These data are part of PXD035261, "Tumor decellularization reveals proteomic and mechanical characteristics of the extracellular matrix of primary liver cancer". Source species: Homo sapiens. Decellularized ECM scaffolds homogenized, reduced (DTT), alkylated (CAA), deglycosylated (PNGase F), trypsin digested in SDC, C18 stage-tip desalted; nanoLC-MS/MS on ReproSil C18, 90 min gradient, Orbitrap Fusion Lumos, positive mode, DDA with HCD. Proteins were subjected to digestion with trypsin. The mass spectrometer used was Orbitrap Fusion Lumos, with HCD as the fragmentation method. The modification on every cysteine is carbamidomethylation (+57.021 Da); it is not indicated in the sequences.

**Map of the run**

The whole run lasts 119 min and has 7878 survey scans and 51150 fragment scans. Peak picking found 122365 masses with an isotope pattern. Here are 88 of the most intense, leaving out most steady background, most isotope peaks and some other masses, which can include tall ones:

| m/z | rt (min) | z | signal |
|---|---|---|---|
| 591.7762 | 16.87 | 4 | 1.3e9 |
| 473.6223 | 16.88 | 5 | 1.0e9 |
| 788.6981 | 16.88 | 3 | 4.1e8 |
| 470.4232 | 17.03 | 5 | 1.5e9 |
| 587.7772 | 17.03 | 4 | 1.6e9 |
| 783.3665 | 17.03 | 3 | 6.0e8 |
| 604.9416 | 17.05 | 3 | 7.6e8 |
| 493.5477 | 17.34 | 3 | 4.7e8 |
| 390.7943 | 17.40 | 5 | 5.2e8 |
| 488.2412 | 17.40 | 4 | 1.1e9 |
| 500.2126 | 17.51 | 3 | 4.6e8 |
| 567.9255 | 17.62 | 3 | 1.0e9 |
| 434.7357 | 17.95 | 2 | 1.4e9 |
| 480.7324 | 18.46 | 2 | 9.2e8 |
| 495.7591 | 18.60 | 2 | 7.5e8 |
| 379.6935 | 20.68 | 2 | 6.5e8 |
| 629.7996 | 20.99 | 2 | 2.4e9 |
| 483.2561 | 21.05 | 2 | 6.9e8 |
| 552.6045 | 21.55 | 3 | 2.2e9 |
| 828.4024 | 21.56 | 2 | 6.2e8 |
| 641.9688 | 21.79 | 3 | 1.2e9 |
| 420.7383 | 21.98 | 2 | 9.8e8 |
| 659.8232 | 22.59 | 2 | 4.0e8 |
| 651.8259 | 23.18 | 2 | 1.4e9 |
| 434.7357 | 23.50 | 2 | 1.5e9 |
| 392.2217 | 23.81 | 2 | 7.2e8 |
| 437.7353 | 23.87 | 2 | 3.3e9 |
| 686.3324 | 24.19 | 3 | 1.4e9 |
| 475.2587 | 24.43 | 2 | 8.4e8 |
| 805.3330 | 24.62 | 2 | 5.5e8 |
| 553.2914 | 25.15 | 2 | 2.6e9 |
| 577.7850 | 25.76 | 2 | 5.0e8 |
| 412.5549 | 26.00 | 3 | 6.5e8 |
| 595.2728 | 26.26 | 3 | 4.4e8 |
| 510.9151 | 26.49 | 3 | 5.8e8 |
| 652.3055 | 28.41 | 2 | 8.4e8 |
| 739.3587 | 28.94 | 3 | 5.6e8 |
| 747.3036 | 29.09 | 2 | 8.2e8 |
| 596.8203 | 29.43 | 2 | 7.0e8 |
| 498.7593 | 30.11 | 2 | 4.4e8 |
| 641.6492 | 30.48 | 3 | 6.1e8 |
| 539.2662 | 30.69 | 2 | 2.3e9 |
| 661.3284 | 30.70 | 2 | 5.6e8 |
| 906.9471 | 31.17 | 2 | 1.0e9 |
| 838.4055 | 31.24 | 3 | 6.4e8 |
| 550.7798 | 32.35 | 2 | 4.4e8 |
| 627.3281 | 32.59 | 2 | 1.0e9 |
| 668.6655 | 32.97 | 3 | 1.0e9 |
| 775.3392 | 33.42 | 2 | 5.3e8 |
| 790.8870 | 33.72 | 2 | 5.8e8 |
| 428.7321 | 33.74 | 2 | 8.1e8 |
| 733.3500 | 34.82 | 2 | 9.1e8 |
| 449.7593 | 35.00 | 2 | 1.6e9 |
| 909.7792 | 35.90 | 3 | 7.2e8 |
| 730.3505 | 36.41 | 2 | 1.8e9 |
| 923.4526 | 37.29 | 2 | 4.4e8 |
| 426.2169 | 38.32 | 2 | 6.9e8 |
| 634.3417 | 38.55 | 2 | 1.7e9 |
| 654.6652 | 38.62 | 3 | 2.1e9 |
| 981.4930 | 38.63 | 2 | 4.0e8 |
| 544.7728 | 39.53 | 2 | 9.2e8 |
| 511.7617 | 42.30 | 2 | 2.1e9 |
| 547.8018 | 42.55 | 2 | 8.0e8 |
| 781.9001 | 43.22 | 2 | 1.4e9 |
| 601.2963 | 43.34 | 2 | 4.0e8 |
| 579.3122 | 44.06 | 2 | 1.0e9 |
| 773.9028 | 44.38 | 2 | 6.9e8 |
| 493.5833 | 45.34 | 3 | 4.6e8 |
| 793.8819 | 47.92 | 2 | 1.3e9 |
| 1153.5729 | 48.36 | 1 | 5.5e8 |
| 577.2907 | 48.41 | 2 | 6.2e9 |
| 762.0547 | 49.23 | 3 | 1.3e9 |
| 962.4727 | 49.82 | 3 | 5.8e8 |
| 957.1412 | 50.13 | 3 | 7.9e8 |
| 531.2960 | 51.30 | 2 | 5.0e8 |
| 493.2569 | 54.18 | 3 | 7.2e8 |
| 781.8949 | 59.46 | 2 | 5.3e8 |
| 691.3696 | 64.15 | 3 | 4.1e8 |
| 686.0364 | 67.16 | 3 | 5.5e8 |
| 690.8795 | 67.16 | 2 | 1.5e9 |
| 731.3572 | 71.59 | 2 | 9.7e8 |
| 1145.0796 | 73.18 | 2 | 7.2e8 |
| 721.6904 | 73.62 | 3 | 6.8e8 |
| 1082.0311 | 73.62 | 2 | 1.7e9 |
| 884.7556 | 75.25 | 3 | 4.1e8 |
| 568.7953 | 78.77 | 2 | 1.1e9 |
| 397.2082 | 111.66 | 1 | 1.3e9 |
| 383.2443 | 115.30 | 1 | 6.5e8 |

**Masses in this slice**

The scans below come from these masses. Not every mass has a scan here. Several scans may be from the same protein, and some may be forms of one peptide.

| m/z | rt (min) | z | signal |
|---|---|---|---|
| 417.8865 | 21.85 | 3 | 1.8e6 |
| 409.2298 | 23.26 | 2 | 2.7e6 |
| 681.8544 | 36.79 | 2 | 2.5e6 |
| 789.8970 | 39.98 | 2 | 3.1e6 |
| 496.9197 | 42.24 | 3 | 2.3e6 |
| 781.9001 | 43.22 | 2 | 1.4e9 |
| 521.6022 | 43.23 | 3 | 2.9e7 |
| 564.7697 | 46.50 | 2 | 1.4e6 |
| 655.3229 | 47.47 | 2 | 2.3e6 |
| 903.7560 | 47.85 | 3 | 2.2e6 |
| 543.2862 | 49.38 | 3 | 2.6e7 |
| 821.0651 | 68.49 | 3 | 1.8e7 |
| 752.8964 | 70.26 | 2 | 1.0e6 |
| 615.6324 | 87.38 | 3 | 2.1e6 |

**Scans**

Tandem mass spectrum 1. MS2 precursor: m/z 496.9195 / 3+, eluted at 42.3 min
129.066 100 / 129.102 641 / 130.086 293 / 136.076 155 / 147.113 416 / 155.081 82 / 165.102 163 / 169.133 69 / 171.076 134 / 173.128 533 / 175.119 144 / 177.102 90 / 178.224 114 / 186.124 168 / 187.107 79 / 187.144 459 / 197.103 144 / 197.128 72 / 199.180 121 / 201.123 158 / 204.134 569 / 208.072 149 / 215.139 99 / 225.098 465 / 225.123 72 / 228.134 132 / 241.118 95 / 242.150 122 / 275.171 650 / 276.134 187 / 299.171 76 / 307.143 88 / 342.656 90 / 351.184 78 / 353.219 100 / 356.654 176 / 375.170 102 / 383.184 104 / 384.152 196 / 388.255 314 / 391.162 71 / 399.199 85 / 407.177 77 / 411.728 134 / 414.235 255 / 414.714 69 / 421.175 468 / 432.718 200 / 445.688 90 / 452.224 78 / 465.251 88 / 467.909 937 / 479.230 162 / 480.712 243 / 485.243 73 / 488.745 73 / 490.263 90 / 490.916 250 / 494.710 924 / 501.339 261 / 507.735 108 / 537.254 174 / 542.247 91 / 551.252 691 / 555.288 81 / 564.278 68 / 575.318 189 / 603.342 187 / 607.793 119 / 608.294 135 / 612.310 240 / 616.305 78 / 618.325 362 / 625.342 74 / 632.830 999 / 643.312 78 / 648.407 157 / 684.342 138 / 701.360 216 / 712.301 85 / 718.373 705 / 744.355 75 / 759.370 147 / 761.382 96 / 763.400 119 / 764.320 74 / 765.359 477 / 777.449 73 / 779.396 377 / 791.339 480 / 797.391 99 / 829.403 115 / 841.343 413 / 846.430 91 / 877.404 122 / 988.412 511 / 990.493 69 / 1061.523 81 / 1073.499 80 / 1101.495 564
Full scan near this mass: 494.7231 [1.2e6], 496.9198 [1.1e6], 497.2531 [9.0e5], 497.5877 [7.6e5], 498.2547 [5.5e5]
Annotation:
147.113	y1 +K
204.134	y2 +G
275.171	y3 +A
388.255	y4 +I
501.339	y5 +L
648.407	y6 +F
777.449	y7 +E
575.318	y10++ +RSE
632.830	y11++ +N(+0.98)
701.360	y12++ +H
467.909	y12+++
225.098	b2 +SH
712.301	b6
356.654	b6++
841.343	b7 +E
421.175	b7++
988.412	b8 +F
494.710	b8++
1101.495	b9 +L
551.252	b9++
607.793	b10++ +I
643.312	b11++ +A
129.102	y1-H2O
130.086	y1-NH3
186.124	y2-H2O
187.107	y2-NH3
542.247	b9-H2O++
197.103	a2
1073.499	a9
490.916	parent-H2O+++
129.066	int AG
242.150	int IAG
608.294	b10++ M+1
Possible peptides:
#1 SHN(+0.98)RSEEFLIAGK (near certain)

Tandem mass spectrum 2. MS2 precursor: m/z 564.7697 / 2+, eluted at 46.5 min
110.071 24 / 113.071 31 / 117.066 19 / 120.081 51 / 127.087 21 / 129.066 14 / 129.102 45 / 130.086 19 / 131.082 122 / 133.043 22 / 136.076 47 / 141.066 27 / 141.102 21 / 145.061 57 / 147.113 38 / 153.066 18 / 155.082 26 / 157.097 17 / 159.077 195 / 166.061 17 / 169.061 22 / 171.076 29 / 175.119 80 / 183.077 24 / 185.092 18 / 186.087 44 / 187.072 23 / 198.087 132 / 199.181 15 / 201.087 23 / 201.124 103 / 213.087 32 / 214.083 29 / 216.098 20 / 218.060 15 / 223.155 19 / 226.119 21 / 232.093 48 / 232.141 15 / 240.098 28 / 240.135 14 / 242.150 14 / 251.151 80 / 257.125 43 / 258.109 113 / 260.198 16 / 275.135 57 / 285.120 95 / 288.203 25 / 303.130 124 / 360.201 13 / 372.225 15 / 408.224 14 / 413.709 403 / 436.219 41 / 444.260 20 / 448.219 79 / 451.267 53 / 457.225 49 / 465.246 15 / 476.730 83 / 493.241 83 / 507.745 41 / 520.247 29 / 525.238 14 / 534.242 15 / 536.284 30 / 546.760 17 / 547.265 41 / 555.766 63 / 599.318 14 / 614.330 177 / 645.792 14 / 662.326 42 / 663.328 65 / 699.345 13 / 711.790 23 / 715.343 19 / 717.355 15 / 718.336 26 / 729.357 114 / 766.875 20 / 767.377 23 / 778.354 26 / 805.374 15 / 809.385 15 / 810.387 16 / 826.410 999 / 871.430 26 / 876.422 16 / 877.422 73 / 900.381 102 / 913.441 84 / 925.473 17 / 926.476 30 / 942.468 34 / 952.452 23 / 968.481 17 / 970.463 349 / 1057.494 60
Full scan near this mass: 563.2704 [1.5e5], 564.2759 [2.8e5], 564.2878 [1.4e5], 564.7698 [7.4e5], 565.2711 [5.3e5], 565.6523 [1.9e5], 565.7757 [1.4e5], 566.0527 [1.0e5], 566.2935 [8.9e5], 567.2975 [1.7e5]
Annotation:
175.119	y1 +R
288.203	y2 +L
451.267	y3 +Y
614.330	y4 +Y
729.357	y5 +D
826.410	y6 +P
413.709	y6++
913.441	y7 +S
457.225	y7++
970.463	y8 +G
1057.494	y9 +S
159.077	b2 +AS
216.098	b3 +G
303.130	b4 +S
809.385	y6-NH3
448.219	y7-H2O++
952.452	y8-H2O
476.730	y8-H2O++
520.247	y9-H2O++
141.066	b2-H2O
198.087	b3-H2O
285.120	b4-H2O
131.082	a2
275.135	a4
555.766	parent-H2O++
117.066	int SG-CO
145.061	int SG
157.097	int SP-CO
185.092	int SP
213.087	int PD
214.083	int SGS-H2O
232.093	int SGS
136.076	Imm-Y
810.387	y6-NH3 M+1
Possible peptides:
#1 ASGSPDYYLR (near certain)

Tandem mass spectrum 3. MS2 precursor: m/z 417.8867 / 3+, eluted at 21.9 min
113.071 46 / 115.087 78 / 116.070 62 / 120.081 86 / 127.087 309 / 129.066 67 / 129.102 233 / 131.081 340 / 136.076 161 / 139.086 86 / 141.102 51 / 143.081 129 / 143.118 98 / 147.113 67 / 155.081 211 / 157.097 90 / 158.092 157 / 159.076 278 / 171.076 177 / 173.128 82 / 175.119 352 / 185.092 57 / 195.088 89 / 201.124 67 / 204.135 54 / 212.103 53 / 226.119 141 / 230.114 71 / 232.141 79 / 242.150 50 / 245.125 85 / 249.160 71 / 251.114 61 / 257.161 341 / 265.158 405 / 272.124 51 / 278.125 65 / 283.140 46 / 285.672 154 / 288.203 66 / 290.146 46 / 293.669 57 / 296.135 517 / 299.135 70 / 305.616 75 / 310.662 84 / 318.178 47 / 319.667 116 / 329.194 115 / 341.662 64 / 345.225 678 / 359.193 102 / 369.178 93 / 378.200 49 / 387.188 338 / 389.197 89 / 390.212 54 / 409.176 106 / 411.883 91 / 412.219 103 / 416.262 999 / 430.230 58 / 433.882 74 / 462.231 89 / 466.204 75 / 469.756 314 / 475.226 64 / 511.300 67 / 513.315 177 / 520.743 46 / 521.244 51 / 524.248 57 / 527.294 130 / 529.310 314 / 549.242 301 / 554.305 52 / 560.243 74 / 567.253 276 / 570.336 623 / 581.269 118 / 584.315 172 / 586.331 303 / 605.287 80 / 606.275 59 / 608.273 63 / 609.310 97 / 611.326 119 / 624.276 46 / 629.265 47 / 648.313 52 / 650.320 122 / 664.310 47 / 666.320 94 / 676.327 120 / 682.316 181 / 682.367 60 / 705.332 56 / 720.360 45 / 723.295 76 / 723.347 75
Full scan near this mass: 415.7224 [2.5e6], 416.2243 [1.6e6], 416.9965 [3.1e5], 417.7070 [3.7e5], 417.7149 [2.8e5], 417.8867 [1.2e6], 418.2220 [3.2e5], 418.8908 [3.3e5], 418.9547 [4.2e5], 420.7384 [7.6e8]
Annotation:
175.119	y1 +R
288.203	y2 +I
345.225	y3 +G
416.262	y4 +A
529.310	y5 +P(+15.99)
265.158	y5++
586.331	y6 +G
293.669	y6++
159.076	b2 +TG
296.135	b3 +H
466.204	b5 +P(+15.99)G
567.253	b6 +T
666.320	b7 +V
723.347	b8 +G
158.092	y1-NH3
469.756	y10-H2O++
278.125	b3-H2O
549.242	b6-H2O
648.313	b7-H2O
705.332	b8-H2O
131.081	a2
411.883	parent-H2O+++
129.066	int AG
129.102	int VG-CO
143.081	int P(+15.99)G-CO
157.097	int VG
171.076	int P(+15.99)G
173.128	int TV-CO
185.092	int P(+15.99)A
195.088	int GH
201.124	int TV
242.150	int AGI
251.114	int HP(+15.99)
272.124	int P(+15.99)GT
299.135	int GP(+15.99)AG
412.219	parent-H2O+++ M+1
Possible peptides:
#1 TGHP(+15.99)GTVGP(+15.99)AGIR (likely)

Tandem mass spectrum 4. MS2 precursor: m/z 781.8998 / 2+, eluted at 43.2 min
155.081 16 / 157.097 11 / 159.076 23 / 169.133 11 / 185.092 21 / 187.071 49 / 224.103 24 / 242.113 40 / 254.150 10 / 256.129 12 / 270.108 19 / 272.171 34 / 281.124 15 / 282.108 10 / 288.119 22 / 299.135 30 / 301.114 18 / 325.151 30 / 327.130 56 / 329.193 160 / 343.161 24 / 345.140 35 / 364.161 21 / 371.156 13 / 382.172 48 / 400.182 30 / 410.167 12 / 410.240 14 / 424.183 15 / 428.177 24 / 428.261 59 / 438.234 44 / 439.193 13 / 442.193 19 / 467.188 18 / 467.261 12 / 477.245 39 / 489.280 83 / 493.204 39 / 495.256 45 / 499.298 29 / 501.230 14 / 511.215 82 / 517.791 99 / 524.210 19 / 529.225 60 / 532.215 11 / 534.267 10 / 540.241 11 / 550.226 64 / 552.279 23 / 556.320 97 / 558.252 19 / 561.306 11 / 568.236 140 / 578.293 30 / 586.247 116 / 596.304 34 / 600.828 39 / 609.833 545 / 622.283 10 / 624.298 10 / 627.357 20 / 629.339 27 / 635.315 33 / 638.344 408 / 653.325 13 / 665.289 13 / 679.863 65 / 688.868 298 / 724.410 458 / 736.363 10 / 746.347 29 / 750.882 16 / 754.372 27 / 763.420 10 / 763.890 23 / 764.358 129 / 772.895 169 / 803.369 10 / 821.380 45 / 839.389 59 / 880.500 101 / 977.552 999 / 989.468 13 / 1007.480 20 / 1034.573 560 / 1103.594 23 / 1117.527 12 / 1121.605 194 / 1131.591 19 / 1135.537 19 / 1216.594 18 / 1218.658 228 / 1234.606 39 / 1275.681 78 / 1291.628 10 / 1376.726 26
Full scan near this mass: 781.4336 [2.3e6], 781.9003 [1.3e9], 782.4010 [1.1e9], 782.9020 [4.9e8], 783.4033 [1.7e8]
Annotation:
272.171	y2 +PR
329.193	y3 +G
428.261	y4 +V
499.298	y5 +A
556.320	y6 +G
627.357	y7 +A
724.410	y8 +P
880.500	y10 +VG
977.552	y11 +P
489.280	y11++
1034.573	y12 +G
517.791	y12++
1121.605	y13 +S
561.306	y13++
1218.658	y14 +P
609.833	y14++
1275.681	y15 +G
638.344	y15++
1376.726	y16 +T
688.868	y16++
187.071	b2 +GE
288.119	b3 +T
345.140	b4 +G
442.193	b5 +P
529.225	b6 +S
586.247	b7 +G
839.389	b10 +PVG
1007.480	b12 +PA
1135.537	b14 +GA
1234.606	b15 +V
1291.628	b16 +G
1103.594	y13-H2O
600.828	y14-H2O++
629.339	y15-H2O++
679.863	y16-H2O++
270.108	b3-H2O
327.130	b4-H2O
424.183	b5-H2O
511.215	b6-H2O
568.236	b7-H2O
665.289	b8-H2O
764.358	b9-H2O
821.380	b10-H2O
989.468	b12-H2O
1117.527	b14-H2O
1216.594	b15-H2O
159.076	a2
501.230	a6
558.252	a7
772.895	parent-H2O++
155.081	int GP
157.097	int VG
185.092	int PS
224.103	int GPS-H2O
242.113	int GPS
254.150	int GPV
256.129	int TGP
299.135	int GPSG
343.161	int TGPS
438.234	int PSGPV
495.256	int PSGPVG
Possible peptides:
#1 GETGPSGPVGPAGAVGPR (near certain)

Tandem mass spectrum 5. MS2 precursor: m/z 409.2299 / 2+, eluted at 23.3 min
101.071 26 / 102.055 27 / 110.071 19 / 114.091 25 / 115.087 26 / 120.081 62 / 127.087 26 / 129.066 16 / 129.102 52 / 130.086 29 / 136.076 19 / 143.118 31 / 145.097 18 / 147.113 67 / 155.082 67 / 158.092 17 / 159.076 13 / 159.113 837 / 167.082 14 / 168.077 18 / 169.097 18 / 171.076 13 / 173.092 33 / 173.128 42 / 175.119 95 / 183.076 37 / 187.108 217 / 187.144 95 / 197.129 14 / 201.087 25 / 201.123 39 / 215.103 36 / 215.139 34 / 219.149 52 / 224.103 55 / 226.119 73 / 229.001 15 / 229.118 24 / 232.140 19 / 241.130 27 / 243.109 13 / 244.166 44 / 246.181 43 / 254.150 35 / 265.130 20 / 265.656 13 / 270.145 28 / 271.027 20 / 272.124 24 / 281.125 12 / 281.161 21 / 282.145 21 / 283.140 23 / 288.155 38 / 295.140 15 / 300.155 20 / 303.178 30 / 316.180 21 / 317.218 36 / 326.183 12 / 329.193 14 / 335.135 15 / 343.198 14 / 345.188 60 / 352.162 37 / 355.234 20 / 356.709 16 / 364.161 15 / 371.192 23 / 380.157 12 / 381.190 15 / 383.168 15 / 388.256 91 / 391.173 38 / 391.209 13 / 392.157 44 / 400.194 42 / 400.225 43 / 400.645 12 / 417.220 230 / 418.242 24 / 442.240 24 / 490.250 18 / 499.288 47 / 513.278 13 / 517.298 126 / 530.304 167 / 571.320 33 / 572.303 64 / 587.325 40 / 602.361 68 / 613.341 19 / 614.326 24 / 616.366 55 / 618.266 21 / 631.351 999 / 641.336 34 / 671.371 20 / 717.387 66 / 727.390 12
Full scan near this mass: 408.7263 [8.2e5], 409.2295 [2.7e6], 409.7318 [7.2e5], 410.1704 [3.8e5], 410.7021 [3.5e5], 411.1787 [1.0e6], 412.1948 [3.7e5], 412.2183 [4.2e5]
Annotation:
175.119	y1 +R
303.178	y2 +Q
417.220	y3 +N
530.304	y4 +L
265.656	y4++
631.351	y5 +T
316.180	y5++
187.108	b2 +SV
288.155	b3 +T
158.092	y1-NH3
400.194	y3-NH3
513.278	y4-NH3
613.341	y5-H2O
614.326	y5-NH3
356.709	y6-H2O++
169.097	b2-H2O
270.145	b3-H2O
159.113	a2
400.225	parent-H2O++
173.128	int VT-CO
187.144	int TL-CO
197.129	int TL-H2O
201.123	int VT
215.139	int TL
243.109	int NQ
101.071	Imm-Q
Possible peptides:
#1 SVTLNQR (near certain)

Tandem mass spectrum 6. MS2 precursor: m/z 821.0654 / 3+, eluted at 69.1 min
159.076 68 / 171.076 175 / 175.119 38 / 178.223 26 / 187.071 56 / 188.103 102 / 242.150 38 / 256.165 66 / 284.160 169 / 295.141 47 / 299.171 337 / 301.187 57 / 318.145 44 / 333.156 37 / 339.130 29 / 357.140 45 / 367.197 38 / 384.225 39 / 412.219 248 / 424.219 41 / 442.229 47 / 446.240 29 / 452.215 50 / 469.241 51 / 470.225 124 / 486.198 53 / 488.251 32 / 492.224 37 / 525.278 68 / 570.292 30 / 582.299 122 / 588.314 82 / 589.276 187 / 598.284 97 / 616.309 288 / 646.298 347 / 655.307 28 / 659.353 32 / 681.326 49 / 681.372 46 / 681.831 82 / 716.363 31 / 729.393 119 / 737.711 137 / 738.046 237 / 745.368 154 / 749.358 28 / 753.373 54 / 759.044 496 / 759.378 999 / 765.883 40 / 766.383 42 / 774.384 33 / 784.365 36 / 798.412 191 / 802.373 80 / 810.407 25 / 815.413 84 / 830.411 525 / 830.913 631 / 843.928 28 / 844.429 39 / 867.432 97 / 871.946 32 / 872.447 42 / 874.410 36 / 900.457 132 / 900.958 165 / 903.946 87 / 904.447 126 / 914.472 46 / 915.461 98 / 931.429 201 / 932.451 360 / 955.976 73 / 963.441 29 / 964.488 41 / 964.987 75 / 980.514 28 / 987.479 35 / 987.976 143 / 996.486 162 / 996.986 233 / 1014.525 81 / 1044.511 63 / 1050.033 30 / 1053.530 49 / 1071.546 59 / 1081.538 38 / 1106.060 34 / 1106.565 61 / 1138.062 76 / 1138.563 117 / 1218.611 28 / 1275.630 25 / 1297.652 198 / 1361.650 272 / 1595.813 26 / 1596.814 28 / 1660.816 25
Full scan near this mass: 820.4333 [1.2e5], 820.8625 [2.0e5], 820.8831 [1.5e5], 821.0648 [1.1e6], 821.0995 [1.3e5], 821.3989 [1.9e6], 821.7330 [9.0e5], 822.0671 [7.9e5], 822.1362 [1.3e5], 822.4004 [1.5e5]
Annotation:
175.119	y1 +R
492.224	y4 +P(+15.99)GM(+15.99)
589.276	y5 +P
295.141	y5++
646.298	y6 +G
745.368	y7 +V
874.410	y8 +E
931.429	y9 +G
1044.511	y10 +L
1361.650	y13 +P(+15.99)GF
681.326	y13++
830.411	y16++ +P(+15.99)GK
903.946	y17++ +F
932.451	y18++ +G
996.486	y19++ +Q
1081.538	y21++ +GL
1138.062	y22++ +P(+15.99)
759.044	y22+++
187.071	b2 +GE
357.140	b4 +P(+15.99)G
470.225	b5 +L
598.284	b6 +Q
655.307	b7 +G
802.373	b8 +F
765.883	b15++
525.278	y5-CH4SO
582.299	y6-CH4SO
681.372	y7-CH4SO
810.407	y8-CH4SO
867.432	y9-CH4SO
980.514	y10-CH4SO
1297.652	y13-CH4SO
1595.813	y16-CH4SO
798.412	y16-CH4SO++
871.946	y17-CH4SO++
900.457	y18-CH4SO++
964.488	y19-CH4SO++
987.479	y19-H2O++
987.976	y19-NH3++
1106.060	y22-CH4SO++
339.130	b4-H2O
452.215	b5-H2O
784.365	b8-H2O
159.076	a2
442.229	a5
570.292	a6
284.160	int P(+15.99)GL
299.171	int GLQ
318.145	int GFP(+15.99)
333.156	int QGF
367.197	int VGPP(+15.99)
412.219	int P(+15.99)GLQ
446.240	int LQGF
469.241	int P(+15.99)GLQG
488.251	int P(+15.99)GFLG
616.309	int P(+15.99)GLQGF
759.378	y22+++ M+1
766.383	b15++ M+1
830.913	y16++ M+1
872.447	y17-CH4SO++ M+1
900.958	y18-CH4SO++ M+1
904.447	y17++ M+1
964.987	y19-CH4SO++ M+1
996.986	y19++ M+1
1106.565	y22-CH4SO++ M+1
1138.563	y22++ M+1
1596.814	y16-CH4SO M+1
Possible peptides:
#1 GEP(+15.99)GLQGFP(+15.99)GKP(+15.99)GFLGEVGPP(+15.99)GM(+15.99)R (likely)

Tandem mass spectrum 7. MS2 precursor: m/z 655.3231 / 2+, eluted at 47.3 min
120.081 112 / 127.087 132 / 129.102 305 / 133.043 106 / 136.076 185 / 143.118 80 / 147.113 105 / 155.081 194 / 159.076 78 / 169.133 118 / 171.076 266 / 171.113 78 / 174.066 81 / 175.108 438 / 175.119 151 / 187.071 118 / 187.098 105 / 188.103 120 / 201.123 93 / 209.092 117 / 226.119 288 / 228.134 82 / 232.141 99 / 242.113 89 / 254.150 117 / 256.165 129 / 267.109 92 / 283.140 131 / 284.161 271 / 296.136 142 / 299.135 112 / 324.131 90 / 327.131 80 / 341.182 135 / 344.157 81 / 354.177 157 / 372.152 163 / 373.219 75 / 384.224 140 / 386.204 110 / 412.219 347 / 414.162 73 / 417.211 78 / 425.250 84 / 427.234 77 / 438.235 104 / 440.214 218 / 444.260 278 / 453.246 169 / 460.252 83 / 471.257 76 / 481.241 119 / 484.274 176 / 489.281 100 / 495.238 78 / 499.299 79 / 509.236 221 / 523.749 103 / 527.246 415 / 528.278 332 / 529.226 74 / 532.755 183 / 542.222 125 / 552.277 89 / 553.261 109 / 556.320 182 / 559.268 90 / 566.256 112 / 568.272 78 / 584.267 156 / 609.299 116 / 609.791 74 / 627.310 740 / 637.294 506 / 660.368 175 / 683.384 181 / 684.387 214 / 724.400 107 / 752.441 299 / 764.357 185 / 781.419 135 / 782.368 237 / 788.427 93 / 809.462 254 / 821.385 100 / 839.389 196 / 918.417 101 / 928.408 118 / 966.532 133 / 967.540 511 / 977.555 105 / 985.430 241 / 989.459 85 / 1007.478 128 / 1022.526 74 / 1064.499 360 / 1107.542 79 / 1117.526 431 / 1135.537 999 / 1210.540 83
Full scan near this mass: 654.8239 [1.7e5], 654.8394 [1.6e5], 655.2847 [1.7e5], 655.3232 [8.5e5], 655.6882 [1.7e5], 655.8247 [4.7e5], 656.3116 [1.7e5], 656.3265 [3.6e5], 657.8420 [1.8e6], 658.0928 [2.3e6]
Relative to scan 4, the neutral mass is about 253.15 Da lighter. The peaks in common include scan 4's b2, b6, b10, b12 and b14. Moved by the same mass: scan 4's y4 to 175.108 (y2 here), y8 to 471.257 (y6 here), y11 to 724.400 (y9 here), y12 to 781.419 (y10 here), y15 to 1022.526 (y13 here).
Annotation:
175.108	y2 +VG
471.257	y6
528.278	y7 +G
724.400	y9 +PV
781.419	y10 +G
1022.526	y13 +GPS
187.071	b2 +GE
529.226	b6
782.368	b9 +GPV
839.389	b10 +G
1007.478	b12 +PA
1064.499	b13 +G
1135.537	b14 +A
228.134	y3-H2O
327.131	b4-H2O
764.357	b9-H2O
821.385	b10-H2O
989.459	b12-H2O
1117.526	b14-H2O
159.076	a2
1107.542	a14
226.119	int GPA
242.113	int GPS
254.150	int GPV
283.140	int GPAG
299.135	int GPSG
341.182	int SGPV
438.235	int PSGPV
Possible peptides:
#1 GETGPSGPVGPAGAVG (near certain)

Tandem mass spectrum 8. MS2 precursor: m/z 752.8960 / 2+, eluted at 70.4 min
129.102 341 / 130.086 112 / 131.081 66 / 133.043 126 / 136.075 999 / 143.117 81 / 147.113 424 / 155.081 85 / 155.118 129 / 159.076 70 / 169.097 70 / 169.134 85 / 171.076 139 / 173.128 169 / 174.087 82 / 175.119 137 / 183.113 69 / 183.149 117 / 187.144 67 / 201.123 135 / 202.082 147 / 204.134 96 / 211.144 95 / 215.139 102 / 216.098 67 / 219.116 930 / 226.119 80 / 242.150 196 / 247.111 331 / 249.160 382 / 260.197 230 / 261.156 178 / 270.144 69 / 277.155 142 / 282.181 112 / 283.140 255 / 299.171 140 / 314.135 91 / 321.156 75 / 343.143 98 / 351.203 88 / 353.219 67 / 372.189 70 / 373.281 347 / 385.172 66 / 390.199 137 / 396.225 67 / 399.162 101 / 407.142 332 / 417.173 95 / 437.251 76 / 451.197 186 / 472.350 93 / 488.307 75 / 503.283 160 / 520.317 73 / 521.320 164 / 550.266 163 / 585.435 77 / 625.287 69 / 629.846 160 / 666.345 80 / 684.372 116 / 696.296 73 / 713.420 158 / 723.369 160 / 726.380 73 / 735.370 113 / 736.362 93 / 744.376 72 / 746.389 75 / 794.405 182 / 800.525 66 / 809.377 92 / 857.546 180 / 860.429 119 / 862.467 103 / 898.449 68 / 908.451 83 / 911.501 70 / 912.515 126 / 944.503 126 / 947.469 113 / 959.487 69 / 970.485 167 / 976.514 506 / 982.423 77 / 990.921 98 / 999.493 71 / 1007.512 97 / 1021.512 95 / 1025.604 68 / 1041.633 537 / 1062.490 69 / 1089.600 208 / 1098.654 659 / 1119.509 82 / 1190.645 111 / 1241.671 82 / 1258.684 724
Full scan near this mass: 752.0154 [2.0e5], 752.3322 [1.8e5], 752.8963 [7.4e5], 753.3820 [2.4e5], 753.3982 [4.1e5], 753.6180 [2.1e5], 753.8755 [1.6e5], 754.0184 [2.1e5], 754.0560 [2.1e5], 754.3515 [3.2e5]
Annotation:
147.113	y1 +K
260.197	y2 +L
373.281	y3 +L
472.350	y4 +V
585.435	y5 +L
800.525	y7 +SQ
857.546	y8 +G
1041.633	y10 +PS
521.320	y10++
1098.654	y11 +G
1258.684	y12 +C
629.846	y12++
247.111	b2 +M(+15.99)V
407.142	b3 +C
129.102	y1-H2O
130.086	y1-NH3
183.113	b2-CH4SO
343.143	b3-CH4SO
219.116	a2
133.043	Imm-C(cam)
Possible peptides:
#1 M(+15.99)VCGPSGSQLVLLK (near certain)

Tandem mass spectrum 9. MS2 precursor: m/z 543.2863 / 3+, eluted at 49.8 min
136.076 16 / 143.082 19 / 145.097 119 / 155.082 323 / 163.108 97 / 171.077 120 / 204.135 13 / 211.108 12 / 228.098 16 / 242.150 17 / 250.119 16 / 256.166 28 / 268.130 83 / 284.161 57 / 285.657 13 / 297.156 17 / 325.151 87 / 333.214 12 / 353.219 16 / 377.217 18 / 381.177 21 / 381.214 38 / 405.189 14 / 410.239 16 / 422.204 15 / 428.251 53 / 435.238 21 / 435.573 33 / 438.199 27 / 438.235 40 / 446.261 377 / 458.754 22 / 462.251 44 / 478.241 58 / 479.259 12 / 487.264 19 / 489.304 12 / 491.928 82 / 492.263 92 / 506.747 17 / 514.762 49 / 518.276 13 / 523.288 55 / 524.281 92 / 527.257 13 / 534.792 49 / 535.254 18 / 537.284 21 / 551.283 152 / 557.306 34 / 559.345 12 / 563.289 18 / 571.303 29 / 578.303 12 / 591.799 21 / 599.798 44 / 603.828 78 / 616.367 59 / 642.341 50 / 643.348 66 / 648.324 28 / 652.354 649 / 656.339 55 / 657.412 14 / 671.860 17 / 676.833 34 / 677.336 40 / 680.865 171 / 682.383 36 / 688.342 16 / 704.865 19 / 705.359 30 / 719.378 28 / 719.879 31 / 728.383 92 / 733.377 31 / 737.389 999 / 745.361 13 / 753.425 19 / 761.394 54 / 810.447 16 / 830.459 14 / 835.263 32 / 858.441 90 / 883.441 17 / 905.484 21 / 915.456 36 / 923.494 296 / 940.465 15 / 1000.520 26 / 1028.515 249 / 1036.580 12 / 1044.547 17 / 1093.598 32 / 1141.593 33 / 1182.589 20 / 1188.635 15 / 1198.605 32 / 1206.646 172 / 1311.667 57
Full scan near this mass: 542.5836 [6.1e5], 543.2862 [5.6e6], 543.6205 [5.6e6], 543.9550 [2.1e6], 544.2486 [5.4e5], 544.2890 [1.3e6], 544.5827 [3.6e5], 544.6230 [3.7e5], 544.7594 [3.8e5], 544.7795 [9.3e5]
Annotation: nothing assigned
Possible peptides: no confident match

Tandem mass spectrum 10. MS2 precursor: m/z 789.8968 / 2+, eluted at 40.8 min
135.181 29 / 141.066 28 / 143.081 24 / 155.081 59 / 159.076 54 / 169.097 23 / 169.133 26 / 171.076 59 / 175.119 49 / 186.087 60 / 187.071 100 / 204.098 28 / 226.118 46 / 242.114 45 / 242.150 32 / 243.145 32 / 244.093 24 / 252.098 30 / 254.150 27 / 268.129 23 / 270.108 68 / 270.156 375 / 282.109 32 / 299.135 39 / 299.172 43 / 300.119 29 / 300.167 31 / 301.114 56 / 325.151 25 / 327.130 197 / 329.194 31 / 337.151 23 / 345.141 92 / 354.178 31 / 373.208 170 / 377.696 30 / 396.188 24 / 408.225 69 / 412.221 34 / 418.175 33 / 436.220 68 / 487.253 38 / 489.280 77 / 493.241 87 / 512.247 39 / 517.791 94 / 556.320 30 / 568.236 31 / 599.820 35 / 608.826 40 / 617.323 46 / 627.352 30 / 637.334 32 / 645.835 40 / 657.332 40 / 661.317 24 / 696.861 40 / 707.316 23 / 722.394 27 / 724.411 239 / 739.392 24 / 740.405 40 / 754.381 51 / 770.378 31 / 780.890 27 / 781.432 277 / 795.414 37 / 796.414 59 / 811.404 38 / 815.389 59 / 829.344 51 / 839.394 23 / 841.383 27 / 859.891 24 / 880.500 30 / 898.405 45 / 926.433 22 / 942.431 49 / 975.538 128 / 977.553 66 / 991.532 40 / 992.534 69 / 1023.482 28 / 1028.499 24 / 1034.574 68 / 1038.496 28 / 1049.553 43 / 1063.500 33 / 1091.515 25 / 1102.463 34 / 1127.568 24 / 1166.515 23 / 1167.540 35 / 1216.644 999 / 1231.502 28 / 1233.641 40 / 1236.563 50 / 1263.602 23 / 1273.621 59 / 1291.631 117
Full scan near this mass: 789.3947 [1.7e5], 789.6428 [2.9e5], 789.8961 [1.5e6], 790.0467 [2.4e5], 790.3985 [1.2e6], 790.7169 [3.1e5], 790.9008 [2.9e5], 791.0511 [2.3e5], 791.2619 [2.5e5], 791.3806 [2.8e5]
Compared with scan 4, the neutral mass is about 15.99 Da heavier. Recurring here: scan 4's y6, y7, y8, y10, y11, y11++, y12 and y12++. Moved by the same mass, divided by the ion's charge: scan 4's b12 to 1023.482, y16++ to 696.861.
Annotation:
175.119	y1 +R
329.194	y3 +GP
556.320	y6 +GAV
627.352	y7 +A
724.411	y8 +P
781.432	y9 +G
880.500	y10 +V
977.553	y11 +P
489.280	y11++
1034.574	y12 +G
517.791	y12++
696.861	y16++
187.071	b2 +GE
345.141	b4 +TG
1023.482	b12
1216.644	y14-H2O
608.826	y14-H2O++
637.334	y15-H2O++
270.108	b3-H2O
327.130	b4-H2O
159.076	a2
780.890	parent-H2O++
143.081	int GP(+15.99)-CO
155.081	int GP
169.097	int PA
171.076	int GP(+15.99)
226.118	int GPA
242.114	int SGP
254.150	int GPV
299.172	int AGAV
Possible peptides:
#1 GETGP(+15.99)SGPVGPAGAVGPR (likely)

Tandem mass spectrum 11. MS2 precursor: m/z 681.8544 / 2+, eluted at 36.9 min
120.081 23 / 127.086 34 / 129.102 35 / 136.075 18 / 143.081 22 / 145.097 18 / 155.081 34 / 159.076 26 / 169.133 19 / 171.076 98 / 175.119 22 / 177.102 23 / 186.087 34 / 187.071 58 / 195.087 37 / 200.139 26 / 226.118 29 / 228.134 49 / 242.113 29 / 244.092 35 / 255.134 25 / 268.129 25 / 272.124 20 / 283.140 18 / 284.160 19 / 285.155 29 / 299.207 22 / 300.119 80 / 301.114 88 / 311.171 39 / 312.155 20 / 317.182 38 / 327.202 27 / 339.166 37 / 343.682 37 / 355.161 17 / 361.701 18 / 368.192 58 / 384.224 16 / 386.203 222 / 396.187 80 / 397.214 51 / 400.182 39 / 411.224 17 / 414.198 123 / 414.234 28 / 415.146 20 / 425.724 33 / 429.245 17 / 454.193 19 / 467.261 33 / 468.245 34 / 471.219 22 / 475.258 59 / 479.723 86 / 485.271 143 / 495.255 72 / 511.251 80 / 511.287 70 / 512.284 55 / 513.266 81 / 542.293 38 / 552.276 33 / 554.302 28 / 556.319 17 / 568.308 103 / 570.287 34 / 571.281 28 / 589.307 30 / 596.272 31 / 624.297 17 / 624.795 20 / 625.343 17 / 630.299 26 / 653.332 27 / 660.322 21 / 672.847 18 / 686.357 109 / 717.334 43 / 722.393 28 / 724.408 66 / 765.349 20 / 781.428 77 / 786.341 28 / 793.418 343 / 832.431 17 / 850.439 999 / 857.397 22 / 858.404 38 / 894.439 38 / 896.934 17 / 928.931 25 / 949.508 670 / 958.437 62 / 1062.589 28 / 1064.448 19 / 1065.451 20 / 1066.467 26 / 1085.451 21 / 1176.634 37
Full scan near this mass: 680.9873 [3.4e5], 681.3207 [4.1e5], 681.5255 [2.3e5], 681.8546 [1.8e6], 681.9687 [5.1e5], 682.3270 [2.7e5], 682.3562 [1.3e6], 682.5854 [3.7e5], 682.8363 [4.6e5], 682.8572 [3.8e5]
Annotation:
414.234	y4
511.287	y5 +P
568.308	y6 +G
793.418	y8 +PQ
397.214	y8++
850.439	y9 +G
425.724	y9++
949.508	y10 +V
475.258	y10++
1062.589	y11 +I
1176.634	y13 +GG
187.071	b2 +GE
244.092	b3 +G
301.114	b4 +G
414.198	b5 +I
513.266	b6 +V
570.287	b7 +G
129.102	y1-H2O
284.160	y3-NH3
396.187	b5-H2O
495.255	b6-H2O
552.276	b7-H2O
159.076	a2
386.203	a5
485.271	a6
542.293	a7
672.847	parent-H2O++
127.086	int GP-CO
143.081	int P(+15.99)G-CO
155.081	int GP
171.076	int P(+15.99)G
186.087	int QG
226.118	int PQ
228.134	int GGI
268.129	int GPP(+15.99)
283.140	int GPQ
327.202	int GGIV
Possible peptides:
#1 GEGGIVGPQGPP(+15.99)GPK (likely)
#2 GEGGIVGPQGPPGP(+15.99)K (long shot)

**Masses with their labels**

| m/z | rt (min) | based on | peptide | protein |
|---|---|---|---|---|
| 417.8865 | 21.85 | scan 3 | TGHP(+15.99)GTVGP(+15.99)AGIR (uncertain) | COL1A2, if the peptide is right |
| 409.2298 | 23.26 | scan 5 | SVTLNQR | MST1 (or a close relative) |
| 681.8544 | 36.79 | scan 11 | GEGGIVGPQGPP(+15.99)GPK (uncertain) | COL8A1, if the peptide is right |
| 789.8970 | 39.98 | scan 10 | GETGP(+15.99)SGPVGPAGAVGPR (uncertain) | COL1A2, if the peptide is right |
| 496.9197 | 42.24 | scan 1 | SHN(+0.98)RSEEFLIAGK | TIMP1 |
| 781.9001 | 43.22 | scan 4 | GETGPSGPVGPAGAVGPR | COL1A2 |
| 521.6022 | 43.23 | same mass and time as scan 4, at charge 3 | GETGPSGPVGPAGAVGPR | COL1A2 |
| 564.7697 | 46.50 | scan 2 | ASGSPDYYLR | IL17REL |
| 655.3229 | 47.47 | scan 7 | GETGPSGPVGPAGAVG | COL1A2 |
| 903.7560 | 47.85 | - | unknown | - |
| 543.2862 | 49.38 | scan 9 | unknown | - |
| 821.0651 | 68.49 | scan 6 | GEP(+15.99)GLQGFP(+15.99)GKP(+15.99)GFLGEVGPP(+15.99)GM(+15.99)R (uncertain) | COL8A1, if the peptide is right |
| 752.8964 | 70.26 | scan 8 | M(+15.99)VCGPSGSQLVLLK | MST1 |
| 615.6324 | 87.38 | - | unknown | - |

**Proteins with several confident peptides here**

- Scans 4 and 7: 2 peptides of Collagen alpha-2(I) chain (COL1A2, P08123). These scans cover residues 979-996 of its 1366 residues. Scans 3 and 10 may belong here too.
- Scans 5 and 8: 2 peptides of Hepatocyte growth factor-like protein (MST1, P26927). These scans cover residues 560-573 and 577-583 of its 711 residues. 1 of the peptides could also come from a close relative.